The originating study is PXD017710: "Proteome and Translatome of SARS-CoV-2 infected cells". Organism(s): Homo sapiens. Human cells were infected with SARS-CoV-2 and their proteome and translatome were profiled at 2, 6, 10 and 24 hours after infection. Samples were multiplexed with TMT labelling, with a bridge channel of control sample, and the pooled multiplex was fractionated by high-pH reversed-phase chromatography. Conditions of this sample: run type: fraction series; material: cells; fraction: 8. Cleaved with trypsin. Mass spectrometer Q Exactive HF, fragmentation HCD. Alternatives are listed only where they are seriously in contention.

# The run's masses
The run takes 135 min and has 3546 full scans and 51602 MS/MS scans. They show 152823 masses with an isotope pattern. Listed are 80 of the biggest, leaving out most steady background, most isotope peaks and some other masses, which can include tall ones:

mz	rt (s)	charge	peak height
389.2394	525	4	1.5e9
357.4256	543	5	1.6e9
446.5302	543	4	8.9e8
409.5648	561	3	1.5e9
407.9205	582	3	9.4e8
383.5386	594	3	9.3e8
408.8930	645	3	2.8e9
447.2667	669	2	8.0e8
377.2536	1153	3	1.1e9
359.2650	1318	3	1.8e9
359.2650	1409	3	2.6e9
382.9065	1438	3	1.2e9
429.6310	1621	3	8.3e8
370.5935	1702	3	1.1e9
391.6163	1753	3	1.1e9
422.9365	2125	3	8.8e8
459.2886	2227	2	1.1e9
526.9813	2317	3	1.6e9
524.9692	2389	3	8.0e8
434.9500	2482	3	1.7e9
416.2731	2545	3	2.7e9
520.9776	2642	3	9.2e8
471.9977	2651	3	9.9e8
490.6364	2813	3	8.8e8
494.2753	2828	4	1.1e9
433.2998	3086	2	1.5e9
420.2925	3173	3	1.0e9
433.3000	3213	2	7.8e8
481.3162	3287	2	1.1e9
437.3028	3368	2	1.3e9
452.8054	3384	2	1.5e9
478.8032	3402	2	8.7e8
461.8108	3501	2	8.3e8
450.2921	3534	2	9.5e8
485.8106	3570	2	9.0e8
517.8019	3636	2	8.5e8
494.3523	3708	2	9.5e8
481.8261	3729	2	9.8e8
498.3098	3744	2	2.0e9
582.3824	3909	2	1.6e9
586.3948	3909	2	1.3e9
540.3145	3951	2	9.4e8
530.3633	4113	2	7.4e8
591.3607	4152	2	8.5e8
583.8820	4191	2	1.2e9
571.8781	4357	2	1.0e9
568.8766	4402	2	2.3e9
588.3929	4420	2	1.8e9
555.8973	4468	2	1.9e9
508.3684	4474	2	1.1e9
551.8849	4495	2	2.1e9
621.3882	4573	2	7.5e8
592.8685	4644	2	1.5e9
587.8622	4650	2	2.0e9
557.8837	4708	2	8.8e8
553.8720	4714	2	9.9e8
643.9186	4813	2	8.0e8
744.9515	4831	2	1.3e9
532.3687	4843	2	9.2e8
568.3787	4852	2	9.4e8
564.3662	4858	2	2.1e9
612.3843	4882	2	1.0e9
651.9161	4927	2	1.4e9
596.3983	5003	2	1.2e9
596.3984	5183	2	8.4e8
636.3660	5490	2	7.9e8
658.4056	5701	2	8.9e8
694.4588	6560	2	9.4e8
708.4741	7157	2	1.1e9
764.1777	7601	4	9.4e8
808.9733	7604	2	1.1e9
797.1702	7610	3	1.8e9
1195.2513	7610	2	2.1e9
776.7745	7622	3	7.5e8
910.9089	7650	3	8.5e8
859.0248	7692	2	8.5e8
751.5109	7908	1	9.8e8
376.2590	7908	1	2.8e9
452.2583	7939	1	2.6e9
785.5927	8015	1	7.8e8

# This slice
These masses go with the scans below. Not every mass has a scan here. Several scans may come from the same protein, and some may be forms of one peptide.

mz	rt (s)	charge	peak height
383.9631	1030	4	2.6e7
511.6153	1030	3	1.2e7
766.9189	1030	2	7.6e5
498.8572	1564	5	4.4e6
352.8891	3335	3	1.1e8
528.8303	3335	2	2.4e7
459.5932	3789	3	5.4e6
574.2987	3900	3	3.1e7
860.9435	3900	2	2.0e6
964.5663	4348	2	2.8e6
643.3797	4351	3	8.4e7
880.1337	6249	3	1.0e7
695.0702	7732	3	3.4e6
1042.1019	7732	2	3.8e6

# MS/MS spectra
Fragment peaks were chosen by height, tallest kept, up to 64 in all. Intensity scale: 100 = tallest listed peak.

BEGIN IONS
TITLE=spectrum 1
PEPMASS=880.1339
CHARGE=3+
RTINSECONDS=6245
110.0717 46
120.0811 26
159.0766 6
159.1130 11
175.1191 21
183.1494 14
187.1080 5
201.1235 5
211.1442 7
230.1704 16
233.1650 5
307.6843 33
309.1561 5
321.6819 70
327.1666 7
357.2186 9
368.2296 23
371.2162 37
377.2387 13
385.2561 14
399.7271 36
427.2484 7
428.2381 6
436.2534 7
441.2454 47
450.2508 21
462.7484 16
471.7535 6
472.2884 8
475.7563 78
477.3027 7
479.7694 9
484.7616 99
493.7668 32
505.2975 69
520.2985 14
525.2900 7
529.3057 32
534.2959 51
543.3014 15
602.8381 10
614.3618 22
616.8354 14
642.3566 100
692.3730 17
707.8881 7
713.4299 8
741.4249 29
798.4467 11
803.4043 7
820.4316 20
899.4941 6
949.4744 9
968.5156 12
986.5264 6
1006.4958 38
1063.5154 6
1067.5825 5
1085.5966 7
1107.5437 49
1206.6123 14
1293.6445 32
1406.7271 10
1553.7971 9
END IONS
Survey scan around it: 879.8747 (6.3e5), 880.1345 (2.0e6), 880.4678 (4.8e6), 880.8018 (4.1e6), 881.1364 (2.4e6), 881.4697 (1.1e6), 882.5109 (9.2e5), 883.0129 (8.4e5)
What it could be:
1. [TMT6plex]-FQHVGTSVFLSVTGEQYGSPIR, probability 0.99
Peak annotations: 642.3566 (b3); 484.7616 (b7-H2O++); 321.6819 (b3++); 505.2975 (b2); 534.2959 (b8-H2O++); 1107.5437 (y10); 441.2454 (b6-H2O++); 110.0717 (H immonium); 1006.4958 (y9); 371.2162 (b4++); 399.7271 (b5++); 529.3057 (y5); 1293.6445 (y12); 493.7668 (b7++); 741.4249 (b4); 120.0811 (F immonium); 368.2296 (y3-NH3); 614.3618 (a3); 450.2508 (b6++); 175.1191 (y1); 820.4316 (y7); 692.3730 (y6); 230.1704 (intact tag); 543.3014 (b8++); 183.1494 (int PI-CO); 616.8354 (b9++); 1206.6123 (y11); 385.2561 (y3); 377.2387 (b1); 968.5156 (b7-H2O); 798.4467 (b5); 159.1130 (int SV-CO); 1406.7271 (y13); 949.4744 (y8); 1553.7971 (y14); 472.2884 (y4); 713.4299 (a4); 211.1442 (int PI); 477.3027 (a2); 803.4043 (y7-NH3); 707.8881 (b11-H2O++); 1085.5966 (b8); 159.0766 (int GT); 986.5264 (b7); 899.4941 (b6); 1067.5825 (b8-H2O); 201.1235 (int LS); 187.1080 (int SV)

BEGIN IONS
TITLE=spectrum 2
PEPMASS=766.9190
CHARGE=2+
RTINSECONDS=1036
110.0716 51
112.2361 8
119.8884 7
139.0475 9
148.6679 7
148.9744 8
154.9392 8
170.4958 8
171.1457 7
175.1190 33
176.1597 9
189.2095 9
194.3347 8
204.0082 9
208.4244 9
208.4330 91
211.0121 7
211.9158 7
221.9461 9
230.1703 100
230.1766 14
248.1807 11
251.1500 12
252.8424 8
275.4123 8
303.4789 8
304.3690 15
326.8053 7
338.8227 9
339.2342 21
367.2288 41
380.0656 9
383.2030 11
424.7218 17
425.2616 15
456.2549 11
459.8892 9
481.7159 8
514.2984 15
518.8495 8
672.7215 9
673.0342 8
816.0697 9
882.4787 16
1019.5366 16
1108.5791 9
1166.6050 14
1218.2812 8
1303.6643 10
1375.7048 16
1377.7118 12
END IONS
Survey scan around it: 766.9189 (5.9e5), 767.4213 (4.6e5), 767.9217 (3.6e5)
What it could be:
1. [TMT6plex]-HFHNTLEHLR, probability 0.98
Peak annotations: 230.1703 (intact tag); 110.0716 (H immonium); 367.2288 (b1); 175.1190 (y1); 339.2342 (a1); 424.7218 (b5-H2O++); 1019.5366 (y8); 882.4787 (y7); 425.2616 (y3); 514.2984 (b2); 1166.6050 (y9); 1108.5791 (b7)

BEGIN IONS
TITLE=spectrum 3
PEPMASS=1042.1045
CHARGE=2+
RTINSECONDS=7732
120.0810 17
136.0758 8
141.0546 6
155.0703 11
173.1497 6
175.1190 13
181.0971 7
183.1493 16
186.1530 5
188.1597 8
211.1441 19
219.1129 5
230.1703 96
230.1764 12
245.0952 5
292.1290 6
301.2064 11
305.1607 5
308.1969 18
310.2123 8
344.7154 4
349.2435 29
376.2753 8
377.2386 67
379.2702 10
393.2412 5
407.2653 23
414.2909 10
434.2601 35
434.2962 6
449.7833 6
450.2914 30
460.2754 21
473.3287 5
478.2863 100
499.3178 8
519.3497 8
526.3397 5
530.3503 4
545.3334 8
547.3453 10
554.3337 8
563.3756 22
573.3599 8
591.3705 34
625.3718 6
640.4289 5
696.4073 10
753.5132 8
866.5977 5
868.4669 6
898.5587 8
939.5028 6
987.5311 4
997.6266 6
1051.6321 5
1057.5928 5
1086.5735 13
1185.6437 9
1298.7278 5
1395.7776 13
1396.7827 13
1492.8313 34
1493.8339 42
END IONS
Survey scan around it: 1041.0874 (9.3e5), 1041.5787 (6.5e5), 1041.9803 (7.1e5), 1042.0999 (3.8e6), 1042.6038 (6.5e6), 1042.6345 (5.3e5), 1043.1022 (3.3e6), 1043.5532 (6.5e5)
What it could be:
1. [TMT6plex]-FTLPPLVFAAYQLAFR, probability 0.99
Peak annotations: 478.2863 (b2); 230.1703 (intact tag); 377.2386 (b1); 1493.8339 (y13 iso1); 1492.8313 (y13); 591.3705 (b3); 450.2914 (a2); 349.2435 (a1); 407.2653 (int PPLV); 563.3756 (a3); 460.2754 (b2-H2O); 211.1441 (int LP); 308.1969 (int LPP); 120.0810 (F immonium); 183.1493 (int LP-CO); 175.1190 (y1); 1396.7827 (y12 iso1); 1395.7776 (y12); 1086.5735 (y9); 1185.6437 (y10); 310.2123 (int PLV); 554.3337 (int PPLVF); 573.3599 (b3-H2O); 898.5587 (b6); 136.0758 (Y immonium); 292.1290 (int YQ); 625.3718 (int PPLVFA); 939.5028 (y8); 868.4669 (y7); 997.6266 (b7); 305.1607 (y2-NH3); 219.1129 (int FA); 1298.7278 (y11)

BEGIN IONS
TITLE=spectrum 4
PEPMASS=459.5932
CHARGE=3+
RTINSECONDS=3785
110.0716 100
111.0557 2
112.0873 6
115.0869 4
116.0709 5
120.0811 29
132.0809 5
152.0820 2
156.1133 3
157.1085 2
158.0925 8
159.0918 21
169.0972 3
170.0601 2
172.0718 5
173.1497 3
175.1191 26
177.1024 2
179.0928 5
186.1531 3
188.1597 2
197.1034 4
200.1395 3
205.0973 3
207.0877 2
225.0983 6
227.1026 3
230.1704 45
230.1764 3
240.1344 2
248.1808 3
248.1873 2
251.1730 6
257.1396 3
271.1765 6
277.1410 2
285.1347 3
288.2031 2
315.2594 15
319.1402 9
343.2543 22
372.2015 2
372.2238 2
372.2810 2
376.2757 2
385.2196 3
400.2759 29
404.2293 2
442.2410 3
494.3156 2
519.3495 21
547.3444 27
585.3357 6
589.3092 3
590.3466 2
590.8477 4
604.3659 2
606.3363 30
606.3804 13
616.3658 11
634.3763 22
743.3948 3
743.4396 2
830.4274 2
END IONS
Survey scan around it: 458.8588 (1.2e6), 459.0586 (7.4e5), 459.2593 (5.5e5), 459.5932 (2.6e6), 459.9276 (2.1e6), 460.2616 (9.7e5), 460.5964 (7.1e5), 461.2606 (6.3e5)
What it could be:
1. [TMT6plex]-LGFSHFGNIR, probability 0.99
Peak annotations: 110.0716 (H immonium); 230.1704 (intact tag); 606.3363 (y5); 400.2759 (b2); 120.0811 (F immonium); 547.3444 (b3); 175.1191 (y1); 343.2543 (b1); 634.3763 (b4); 519.3495 (a3); 315.2594 (a1); 606.3804 (a4); 616.3658 (b4-H2O); 319.1402 (int FGN); 158.0925 (y1-NH3); 225.0983 (int SH); 271.1765 (y2-NH3); 112.0873 (R-NH3 immonium); 172.0718 (int GN); 197.1034 (int SH-CO); 205.0973 (int GF); 257.1396 (int HF-CO); 743.3948 (y6); 589.3092 (y5-NH3); 285.1347 (int HF); 385.2196 (y3-NH3); 442.2410 (y4-NH3); 207.0877 (int SH-H2O); 288.2031 (y2); 177.1024 (int GF-CO); 830.4274 (y7); 372.2810 (a2); 372.2015 (y6++); 157.1085 (y1-H2O)

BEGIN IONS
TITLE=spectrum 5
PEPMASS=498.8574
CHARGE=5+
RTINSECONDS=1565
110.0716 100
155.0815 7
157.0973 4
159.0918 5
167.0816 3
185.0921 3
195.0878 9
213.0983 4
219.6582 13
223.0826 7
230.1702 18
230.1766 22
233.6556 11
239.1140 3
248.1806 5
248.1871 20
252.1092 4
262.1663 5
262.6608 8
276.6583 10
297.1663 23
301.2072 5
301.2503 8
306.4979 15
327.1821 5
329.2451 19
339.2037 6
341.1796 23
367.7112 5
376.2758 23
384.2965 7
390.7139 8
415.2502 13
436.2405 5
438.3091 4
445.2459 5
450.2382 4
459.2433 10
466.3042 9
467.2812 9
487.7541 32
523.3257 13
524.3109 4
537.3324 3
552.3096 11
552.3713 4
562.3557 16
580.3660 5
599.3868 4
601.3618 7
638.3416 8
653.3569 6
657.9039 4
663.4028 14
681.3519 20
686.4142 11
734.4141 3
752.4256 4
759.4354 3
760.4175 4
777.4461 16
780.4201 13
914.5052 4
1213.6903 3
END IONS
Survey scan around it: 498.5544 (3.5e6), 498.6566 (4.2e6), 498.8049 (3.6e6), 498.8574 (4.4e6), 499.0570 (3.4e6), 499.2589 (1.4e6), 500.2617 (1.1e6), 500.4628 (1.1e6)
What it could be:
1. [TMT6plex]-GQHEVHGMPSANTHNTWK[TMT6plex] as its M+1 isotope, probability 0.99
Peak annotations: 110.0716 (H immonium); 487.7541 (b7++); 341.1796 (b4++); 376.2758 (y1); 681.3519 (b4); 230.1702 (intact tag); 562.3557 (y2); 777.4461 (y4); 306.4979 (b6+++); 663.4028 (y3); 780.4201 (b5); 415.2502 (b2); 552.3096 (b3); 459.2433 (b6++); 276.6583 (b3++); 195.0878 (int HG); 390.7139 (b5++); 653.3569 (a4); 159.0918 (W immonium); 524.3109 (a3); 760.4175 (y4-NH3); 157.0973 (int PS-CO); 752.4256 (a5); 252.1092 (int HN); 914.5052 (y5); 450.2382 (b6-H2O++); 239.1140 (int TH); 167.0816 (int PS-H2O); 759.4354 (y4-H2O); 185.0921 (int PS)

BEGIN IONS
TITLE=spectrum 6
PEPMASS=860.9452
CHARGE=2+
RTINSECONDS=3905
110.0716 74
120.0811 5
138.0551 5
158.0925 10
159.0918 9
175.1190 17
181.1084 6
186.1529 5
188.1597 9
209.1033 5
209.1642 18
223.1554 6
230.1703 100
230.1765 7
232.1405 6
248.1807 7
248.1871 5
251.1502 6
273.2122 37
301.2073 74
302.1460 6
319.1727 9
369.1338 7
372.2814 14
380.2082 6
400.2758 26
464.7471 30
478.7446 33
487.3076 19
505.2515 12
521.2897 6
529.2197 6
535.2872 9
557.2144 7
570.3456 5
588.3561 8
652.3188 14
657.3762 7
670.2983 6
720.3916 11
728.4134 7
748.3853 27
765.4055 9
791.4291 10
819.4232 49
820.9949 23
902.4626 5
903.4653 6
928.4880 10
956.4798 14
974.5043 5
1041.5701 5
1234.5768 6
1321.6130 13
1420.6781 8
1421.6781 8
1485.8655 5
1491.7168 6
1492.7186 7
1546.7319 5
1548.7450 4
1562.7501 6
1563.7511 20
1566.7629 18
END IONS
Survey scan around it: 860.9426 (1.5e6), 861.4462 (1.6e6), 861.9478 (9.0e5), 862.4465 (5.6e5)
What it could be:
1. [TMT6plex]-AVSTC[Carbamidomethyl]AHLFWSGR, probability 0.99
Peak annotations: 230.1703 (intact tag); 301.2073 (b1); 110.0716 (H immonium); 819.4232 (b6); 273.2122 (a1); 478.7446 (b7++); 748.3853 (b5); 400.2758 (b2); 487.3076 (b3); 175.1190 (y1); 372.2814 (a2); 956.4798 (b7); 652.3188 (y5); 1321.6130 (y11); 505.2515 (y4); 720.3916 (a5); 928.4880 (a7); 158.0925 (y1-NH3); 791.4291 (a6); 159.0918 (W immonium); 319.1727 (y3); 765.4055 (y6); 535.2872 (b8++); 1421.6781 (y12 iso1); 1420.6781 (y12); 588.3561 (b4); 369.1338 (int C[Carbamidomethyl]AH); 302.1460 (y3-NH3); 181.1084 (int AH-CO); 1234.5768 (y10); 251.1502 (int HL); 232.1405 (y2); 223.1554 (int HL-CO); 209.1033 (int AH); 120.0811 (F immonium); 902.4626 (y7); 570.3456 (b4-H2O)

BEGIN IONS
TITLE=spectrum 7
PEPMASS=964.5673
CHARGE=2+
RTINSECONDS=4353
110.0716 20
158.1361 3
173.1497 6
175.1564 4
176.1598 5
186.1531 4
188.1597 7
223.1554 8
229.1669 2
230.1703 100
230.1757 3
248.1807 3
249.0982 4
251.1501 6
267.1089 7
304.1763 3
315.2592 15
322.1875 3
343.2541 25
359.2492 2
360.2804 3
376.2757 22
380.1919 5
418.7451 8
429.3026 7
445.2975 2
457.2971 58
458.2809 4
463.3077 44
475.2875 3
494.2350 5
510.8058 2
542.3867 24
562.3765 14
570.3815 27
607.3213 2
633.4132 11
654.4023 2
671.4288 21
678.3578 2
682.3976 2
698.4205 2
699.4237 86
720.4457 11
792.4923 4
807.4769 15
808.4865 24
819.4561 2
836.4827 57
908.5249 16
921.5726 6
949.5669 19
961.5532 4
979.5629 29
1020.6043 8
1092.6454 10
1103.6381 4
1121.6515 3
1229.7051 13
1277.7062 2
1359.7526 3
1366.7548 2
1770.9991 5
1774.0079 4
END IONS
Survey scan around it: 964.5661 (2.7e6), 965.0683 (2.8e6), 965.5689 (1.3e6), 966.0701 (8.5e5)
What it could be:
1. [TMT6plex]-LNLEHIATSSAVSK[TMT6plex], probability 0.99
Peak annotations: 230.1703 (intact tag); 699.4237 (b4); 457.2971 (b2); 836.4827 (b5); 463.3077 (y2); 979.5629 (y8); 570.3815 (b3); 343.2541 (b1); 542.3867 (a3); 808.4865 (a5); 376.2757 (y1); 671.4288 (a4); 110.0716 (H immonium); 949.5669 (b6); 908.5249 (y7); 807.4769 (y6); 315.2592 (a1); 562.3765 (y3); 1229.7051 (y10); 633.4132 (y4); 720.4457 (y5); 1092.6454 (y9); 223.1554 (int HI-CO); 1020.6043 (b7); 429.3026 (a2); 267.1089 (int EH); 251.1501 (int HI); 921.5726 (a6); 494.2350 (int NLEH); 380.1919 (int LEH); 961.5532 (y8-H2O); 249.0982 (int EH-H2O); 1103.6381 (b8-H2O); 1121.6515 (b8); 322.1875 (int HIA); 445.2975 (y2-H2O); 1277.7062 (b10-H2O); 819.4561 (b5-NH3); 1366.7548 (b11); 510.8058 (b7++); 682.3976 (b4-NH3); 359.2492 (y1-NH3)

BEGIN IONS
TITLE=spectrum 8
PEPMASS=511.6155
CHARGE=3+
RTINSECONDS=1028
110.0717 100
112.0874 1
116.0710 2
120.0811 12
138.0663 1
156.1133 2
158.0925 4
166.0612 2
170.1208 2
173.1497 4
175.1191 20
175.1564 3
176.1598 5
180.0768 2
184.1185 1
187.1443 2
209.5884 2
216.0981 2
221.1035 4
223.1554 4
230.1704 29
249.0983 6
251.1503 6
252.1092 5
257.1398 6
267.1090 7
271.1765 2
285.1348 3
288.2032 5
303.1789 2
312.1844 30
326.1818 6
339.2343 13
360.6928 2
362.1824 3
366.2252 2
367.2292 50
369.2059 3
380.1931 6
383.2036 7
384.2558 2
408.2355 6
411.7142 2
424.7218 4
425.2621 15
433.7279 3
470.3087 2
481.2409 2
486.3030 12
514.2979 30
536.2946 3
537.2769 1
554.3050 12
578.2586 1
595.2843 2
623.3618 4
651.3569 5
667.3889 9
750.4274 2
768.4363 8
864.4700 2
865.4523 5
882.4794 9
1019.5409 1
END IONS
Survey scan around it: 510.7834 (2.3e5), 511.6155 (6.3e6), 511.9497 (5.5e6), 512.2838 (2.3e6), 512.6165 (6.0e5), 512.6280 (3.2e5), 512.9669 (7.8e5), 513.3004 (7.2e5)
Same neutral mass as scan 2, at another charge and at about the same time. Recurring here: scan 2's b1, b2, y1, y3, y7 and y8.
What it could be:
1. [TMT6plex]-HFHNTLEHLR, probability 0.99
Peak annotations: 110.0717 (H immonium); 367.2292 (b1); 514.2979 (b2); 230.1704 (intact tag); 175.1191 (y1); 425.2621 (y3); 339.2343 (a1); 554.3050 (y4); 120.0811 (F immonium); 486.3030 (a2); 882.4794 (y7); 667.3889 (y5); 768.4363 (y6); 383.2036 (b4++); 267.1090 (int EH); 251.1503 (int HL); 249.0983 (int EH-H2O); 257.1398 (int FH-CO); 380.1931 (int LEH); 408.2355 (y3-NH3); 326.1818 (b3++); 288.2032 (y2); 865.4523 (y7-NH3); 252.1092 (int HN); 651.3569 (b3); 223.1554 (int HL-CO); 424.7218 (b5-H2O++); 623.3618 (a3); 158.0925 (y1-NH3); 285.1348 (int FH); 433.7279 (b5++); 536.2946 (y4-H2O); 362.1824 (int LEH-H2O); 864.4700 (y7-H2O); 271.1765 (y2-NH3); 481.2409 (int TLEH); 750.4274 (y6-H2O); 216.0981 (int NT); 1019.5409 (y8); 537.2769 (y4-NH3); 112.0874 (R-NH3 immonium); 184.1185 (b1++)

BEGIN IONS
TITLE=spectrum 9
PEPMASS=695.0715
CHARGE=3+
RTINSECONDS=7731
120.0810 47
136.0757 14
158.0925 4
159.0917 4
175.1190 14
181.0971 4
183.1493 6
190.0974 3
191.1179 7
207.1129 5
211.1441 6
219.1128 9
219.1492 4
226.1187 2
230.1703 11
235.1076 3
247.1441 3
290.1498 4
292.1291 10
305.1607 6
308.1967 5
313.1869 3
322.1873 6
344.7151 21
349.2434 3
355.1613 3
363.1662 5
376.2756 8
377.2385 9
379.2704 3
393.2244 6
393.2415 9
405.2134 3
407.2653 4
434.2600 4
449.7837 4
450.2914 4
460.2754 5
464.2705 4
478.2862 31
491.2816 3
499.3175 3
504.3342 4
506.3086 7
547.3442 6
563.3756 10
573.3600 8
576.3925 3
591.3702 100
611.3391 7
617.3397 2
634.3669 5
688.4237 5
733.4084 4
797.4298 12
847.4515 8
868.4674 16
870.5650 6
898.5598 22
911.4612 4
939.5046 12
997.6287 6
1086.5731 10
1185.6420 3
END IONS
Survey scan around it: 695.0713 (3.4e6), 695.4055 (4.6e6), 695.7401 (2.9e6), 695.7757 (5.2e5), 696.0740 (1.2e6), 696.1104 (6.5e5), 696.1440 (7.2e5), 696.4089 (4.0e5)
The same neutral mass as scan 3, at another charge and at about the same time. Recurring here: scan 3's b3, b6, b7, y1, y7, y8, y9 and y10.
What it could be:
1. [TMT6plex]-FTLPPLVFAAYQLAFR, probability 0.99
Peak annotations: 591.3702 (b3); 120.0810 (F immonium); 478.2862 (b2); 898.5598 (b6); 868.4674 (y7); 136.0757 (Y immonium); 175.1190 (y1); 797.4298 (y6); 939.5046 (y8); 230.1703 (intact tag); 292.1291 (int YQ); 1086.5731 (y9); 563.3756 (a3); 219.1128 (int FA); 377.2385 (b1); 573.3600 (b3-H2O); 191.1179 (int FA-CO); 506.3086 (y4); 997.6287 (b7); 322.1873 (y2); 211.1441 (int LP); 305.1607 (y2-NH3); 183.1493 (int LP-CO); 870.5650 (a6); 393.2244 (y3); 634.3669 (y5); 363.1662 (int AYQ); 207.1129 (int AY-CO); 688.4237 (b4); 460.2754 (b2-H2O); 308.1967 (int LPP); 158.0925 (y1-NH3); 407.2653 (int PPLV); 219.1492 (int VF-CO); 290.1498 (int FAA); 450.2914 (a2); 235.1076 (int AY); 405.2134 (int YQL); 349.2434 (a1); 1185.6420 (y10); 313.1869 (int QLA); 247.1441 (int VF); 617.3397 (y5-NH3)

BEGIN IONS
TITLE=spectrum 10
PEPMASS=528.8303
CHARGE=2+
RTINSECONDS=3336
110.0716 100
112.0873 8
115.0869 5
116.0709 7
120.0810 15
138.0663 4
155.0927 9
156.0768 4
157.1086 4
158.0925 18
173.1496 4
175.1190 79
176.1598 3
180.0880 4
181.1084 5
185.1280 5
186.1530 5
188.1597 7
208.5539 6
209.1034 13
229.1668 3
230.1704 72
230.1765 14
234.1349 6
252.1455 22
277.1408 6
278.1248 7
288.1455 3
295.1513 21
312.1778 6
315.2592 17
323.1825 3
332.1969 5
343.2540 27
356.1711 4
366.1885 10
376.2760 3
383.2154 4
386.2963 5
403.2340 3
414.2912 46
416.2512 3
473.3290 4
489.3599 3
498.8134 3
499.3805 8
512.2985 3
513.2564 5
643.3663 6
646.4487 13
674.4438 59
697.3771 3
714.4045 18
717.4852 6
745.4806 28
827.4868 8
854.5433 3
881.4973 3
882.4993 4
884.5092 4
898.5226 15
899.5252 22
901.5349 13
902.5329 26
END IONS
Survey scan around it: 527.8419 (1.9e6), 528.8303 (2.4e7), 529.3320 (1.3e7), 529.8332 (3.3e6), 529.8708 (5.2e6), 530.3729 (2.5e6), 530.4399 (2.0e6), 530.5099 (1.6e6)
What it could be:
1. [TMT6plex]-LALFAHR, probability 0.95
Peak annotations: 110.0716 (H immonium); 175.1190 (y1); 230.1704 (intact tag); 674.4438 (b4); 414.2912 (b2); 745.4806 (b5); 343.2540 (b1); 295.1513 (y2-NH3); 714.4045 (y6); 158.0925 (y1-NH3); 315.2592 (a1); 120.0810 (F immonium); 209.1034 (int AH); 646.4487 (a4); 366.1885 (y3-NH3); 499.3805 (a3); 112.0873 (R-NH3 immonium); 312.1778 (y2); 717.4852 (a5); 643.3663 (y5); 185.1280 (int AL); 181.1084 (int AH-CO); 332.1969 (int ALF); 513.2564 (y4-NH3); 386.2963 (a2); 383.2154 (y3); 356.1711 (int FAH); 157.1086 (y1-H2O); 697.3771 (y6-NH3); 403.2340 (int ALFA)

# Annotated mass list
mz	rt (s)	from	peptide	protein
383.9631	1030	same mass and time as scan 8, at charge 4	[TMT6plex]-HFHNTLEHLR	VPS35
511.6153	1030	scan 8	[TMT6plex]-HFHNTLEHLR	VPS35
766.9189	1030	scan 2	[TMT6plex]-HFHNTLEHLR	VPS35
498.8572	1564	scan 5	[TMT6plex]-GQHEVHGMPSANTHNTWK[TMT6plex] as its M+1 isotope	SDF2L1
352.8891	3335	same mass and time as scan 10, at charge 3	[TMT6plex]-LALFAHR	VPS35
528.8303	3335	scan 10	[TMT6plex]-LALFAHR	VPS35
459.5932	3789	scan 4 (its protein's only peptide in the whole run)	[TMT6plex]-LGFSHFGNIR	PPFIBP2 (rests on one peptide)
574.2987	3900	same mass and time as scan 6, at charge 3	[TMT6plex]-AVSTC[Carbamidomethyl]AHLFWSGR	VPS35
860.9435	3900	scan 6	[TMT6plex]-AVSTC[Carbamidomethyl]AHLFWSGR	VPS35
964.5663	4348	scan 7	[TMT6plex]-LNLEHIATSSAVSK[TMT6plex]	VPS35
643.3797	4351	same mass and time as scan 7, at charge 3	[TMT6plex]-LNLEHIATSSAVSK[TMT6plex]	VPS35
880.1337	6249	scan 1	[TMT6plex]-FQHVGTSVFLSVTGEQYGSPIR	SDF2L1
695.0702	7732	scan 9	[TMT6plex]-FTLPPLVFAAYQLAFR	VPS35
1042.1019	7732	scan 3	[TMT6plex]-FTLPPLVFAAYQLAFR	VPS35

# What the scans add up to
- Scans 1 and 5: 2 peptides of Stromal cell-derived factor 2-like protein 1 (SDF2L1, Q9HCN8). These scans cover residues 162-201 of its 221 residues.
- Scans 2, 3, 6, 7, 8, 9 and 10: 5 peptides of Vacuolar protein sorting-associated protein 35 (VPS35, Q96QK1). These scans cover residues 306-312, 383-396, 527-542, 669-681 and 769-778 of its 796 residues.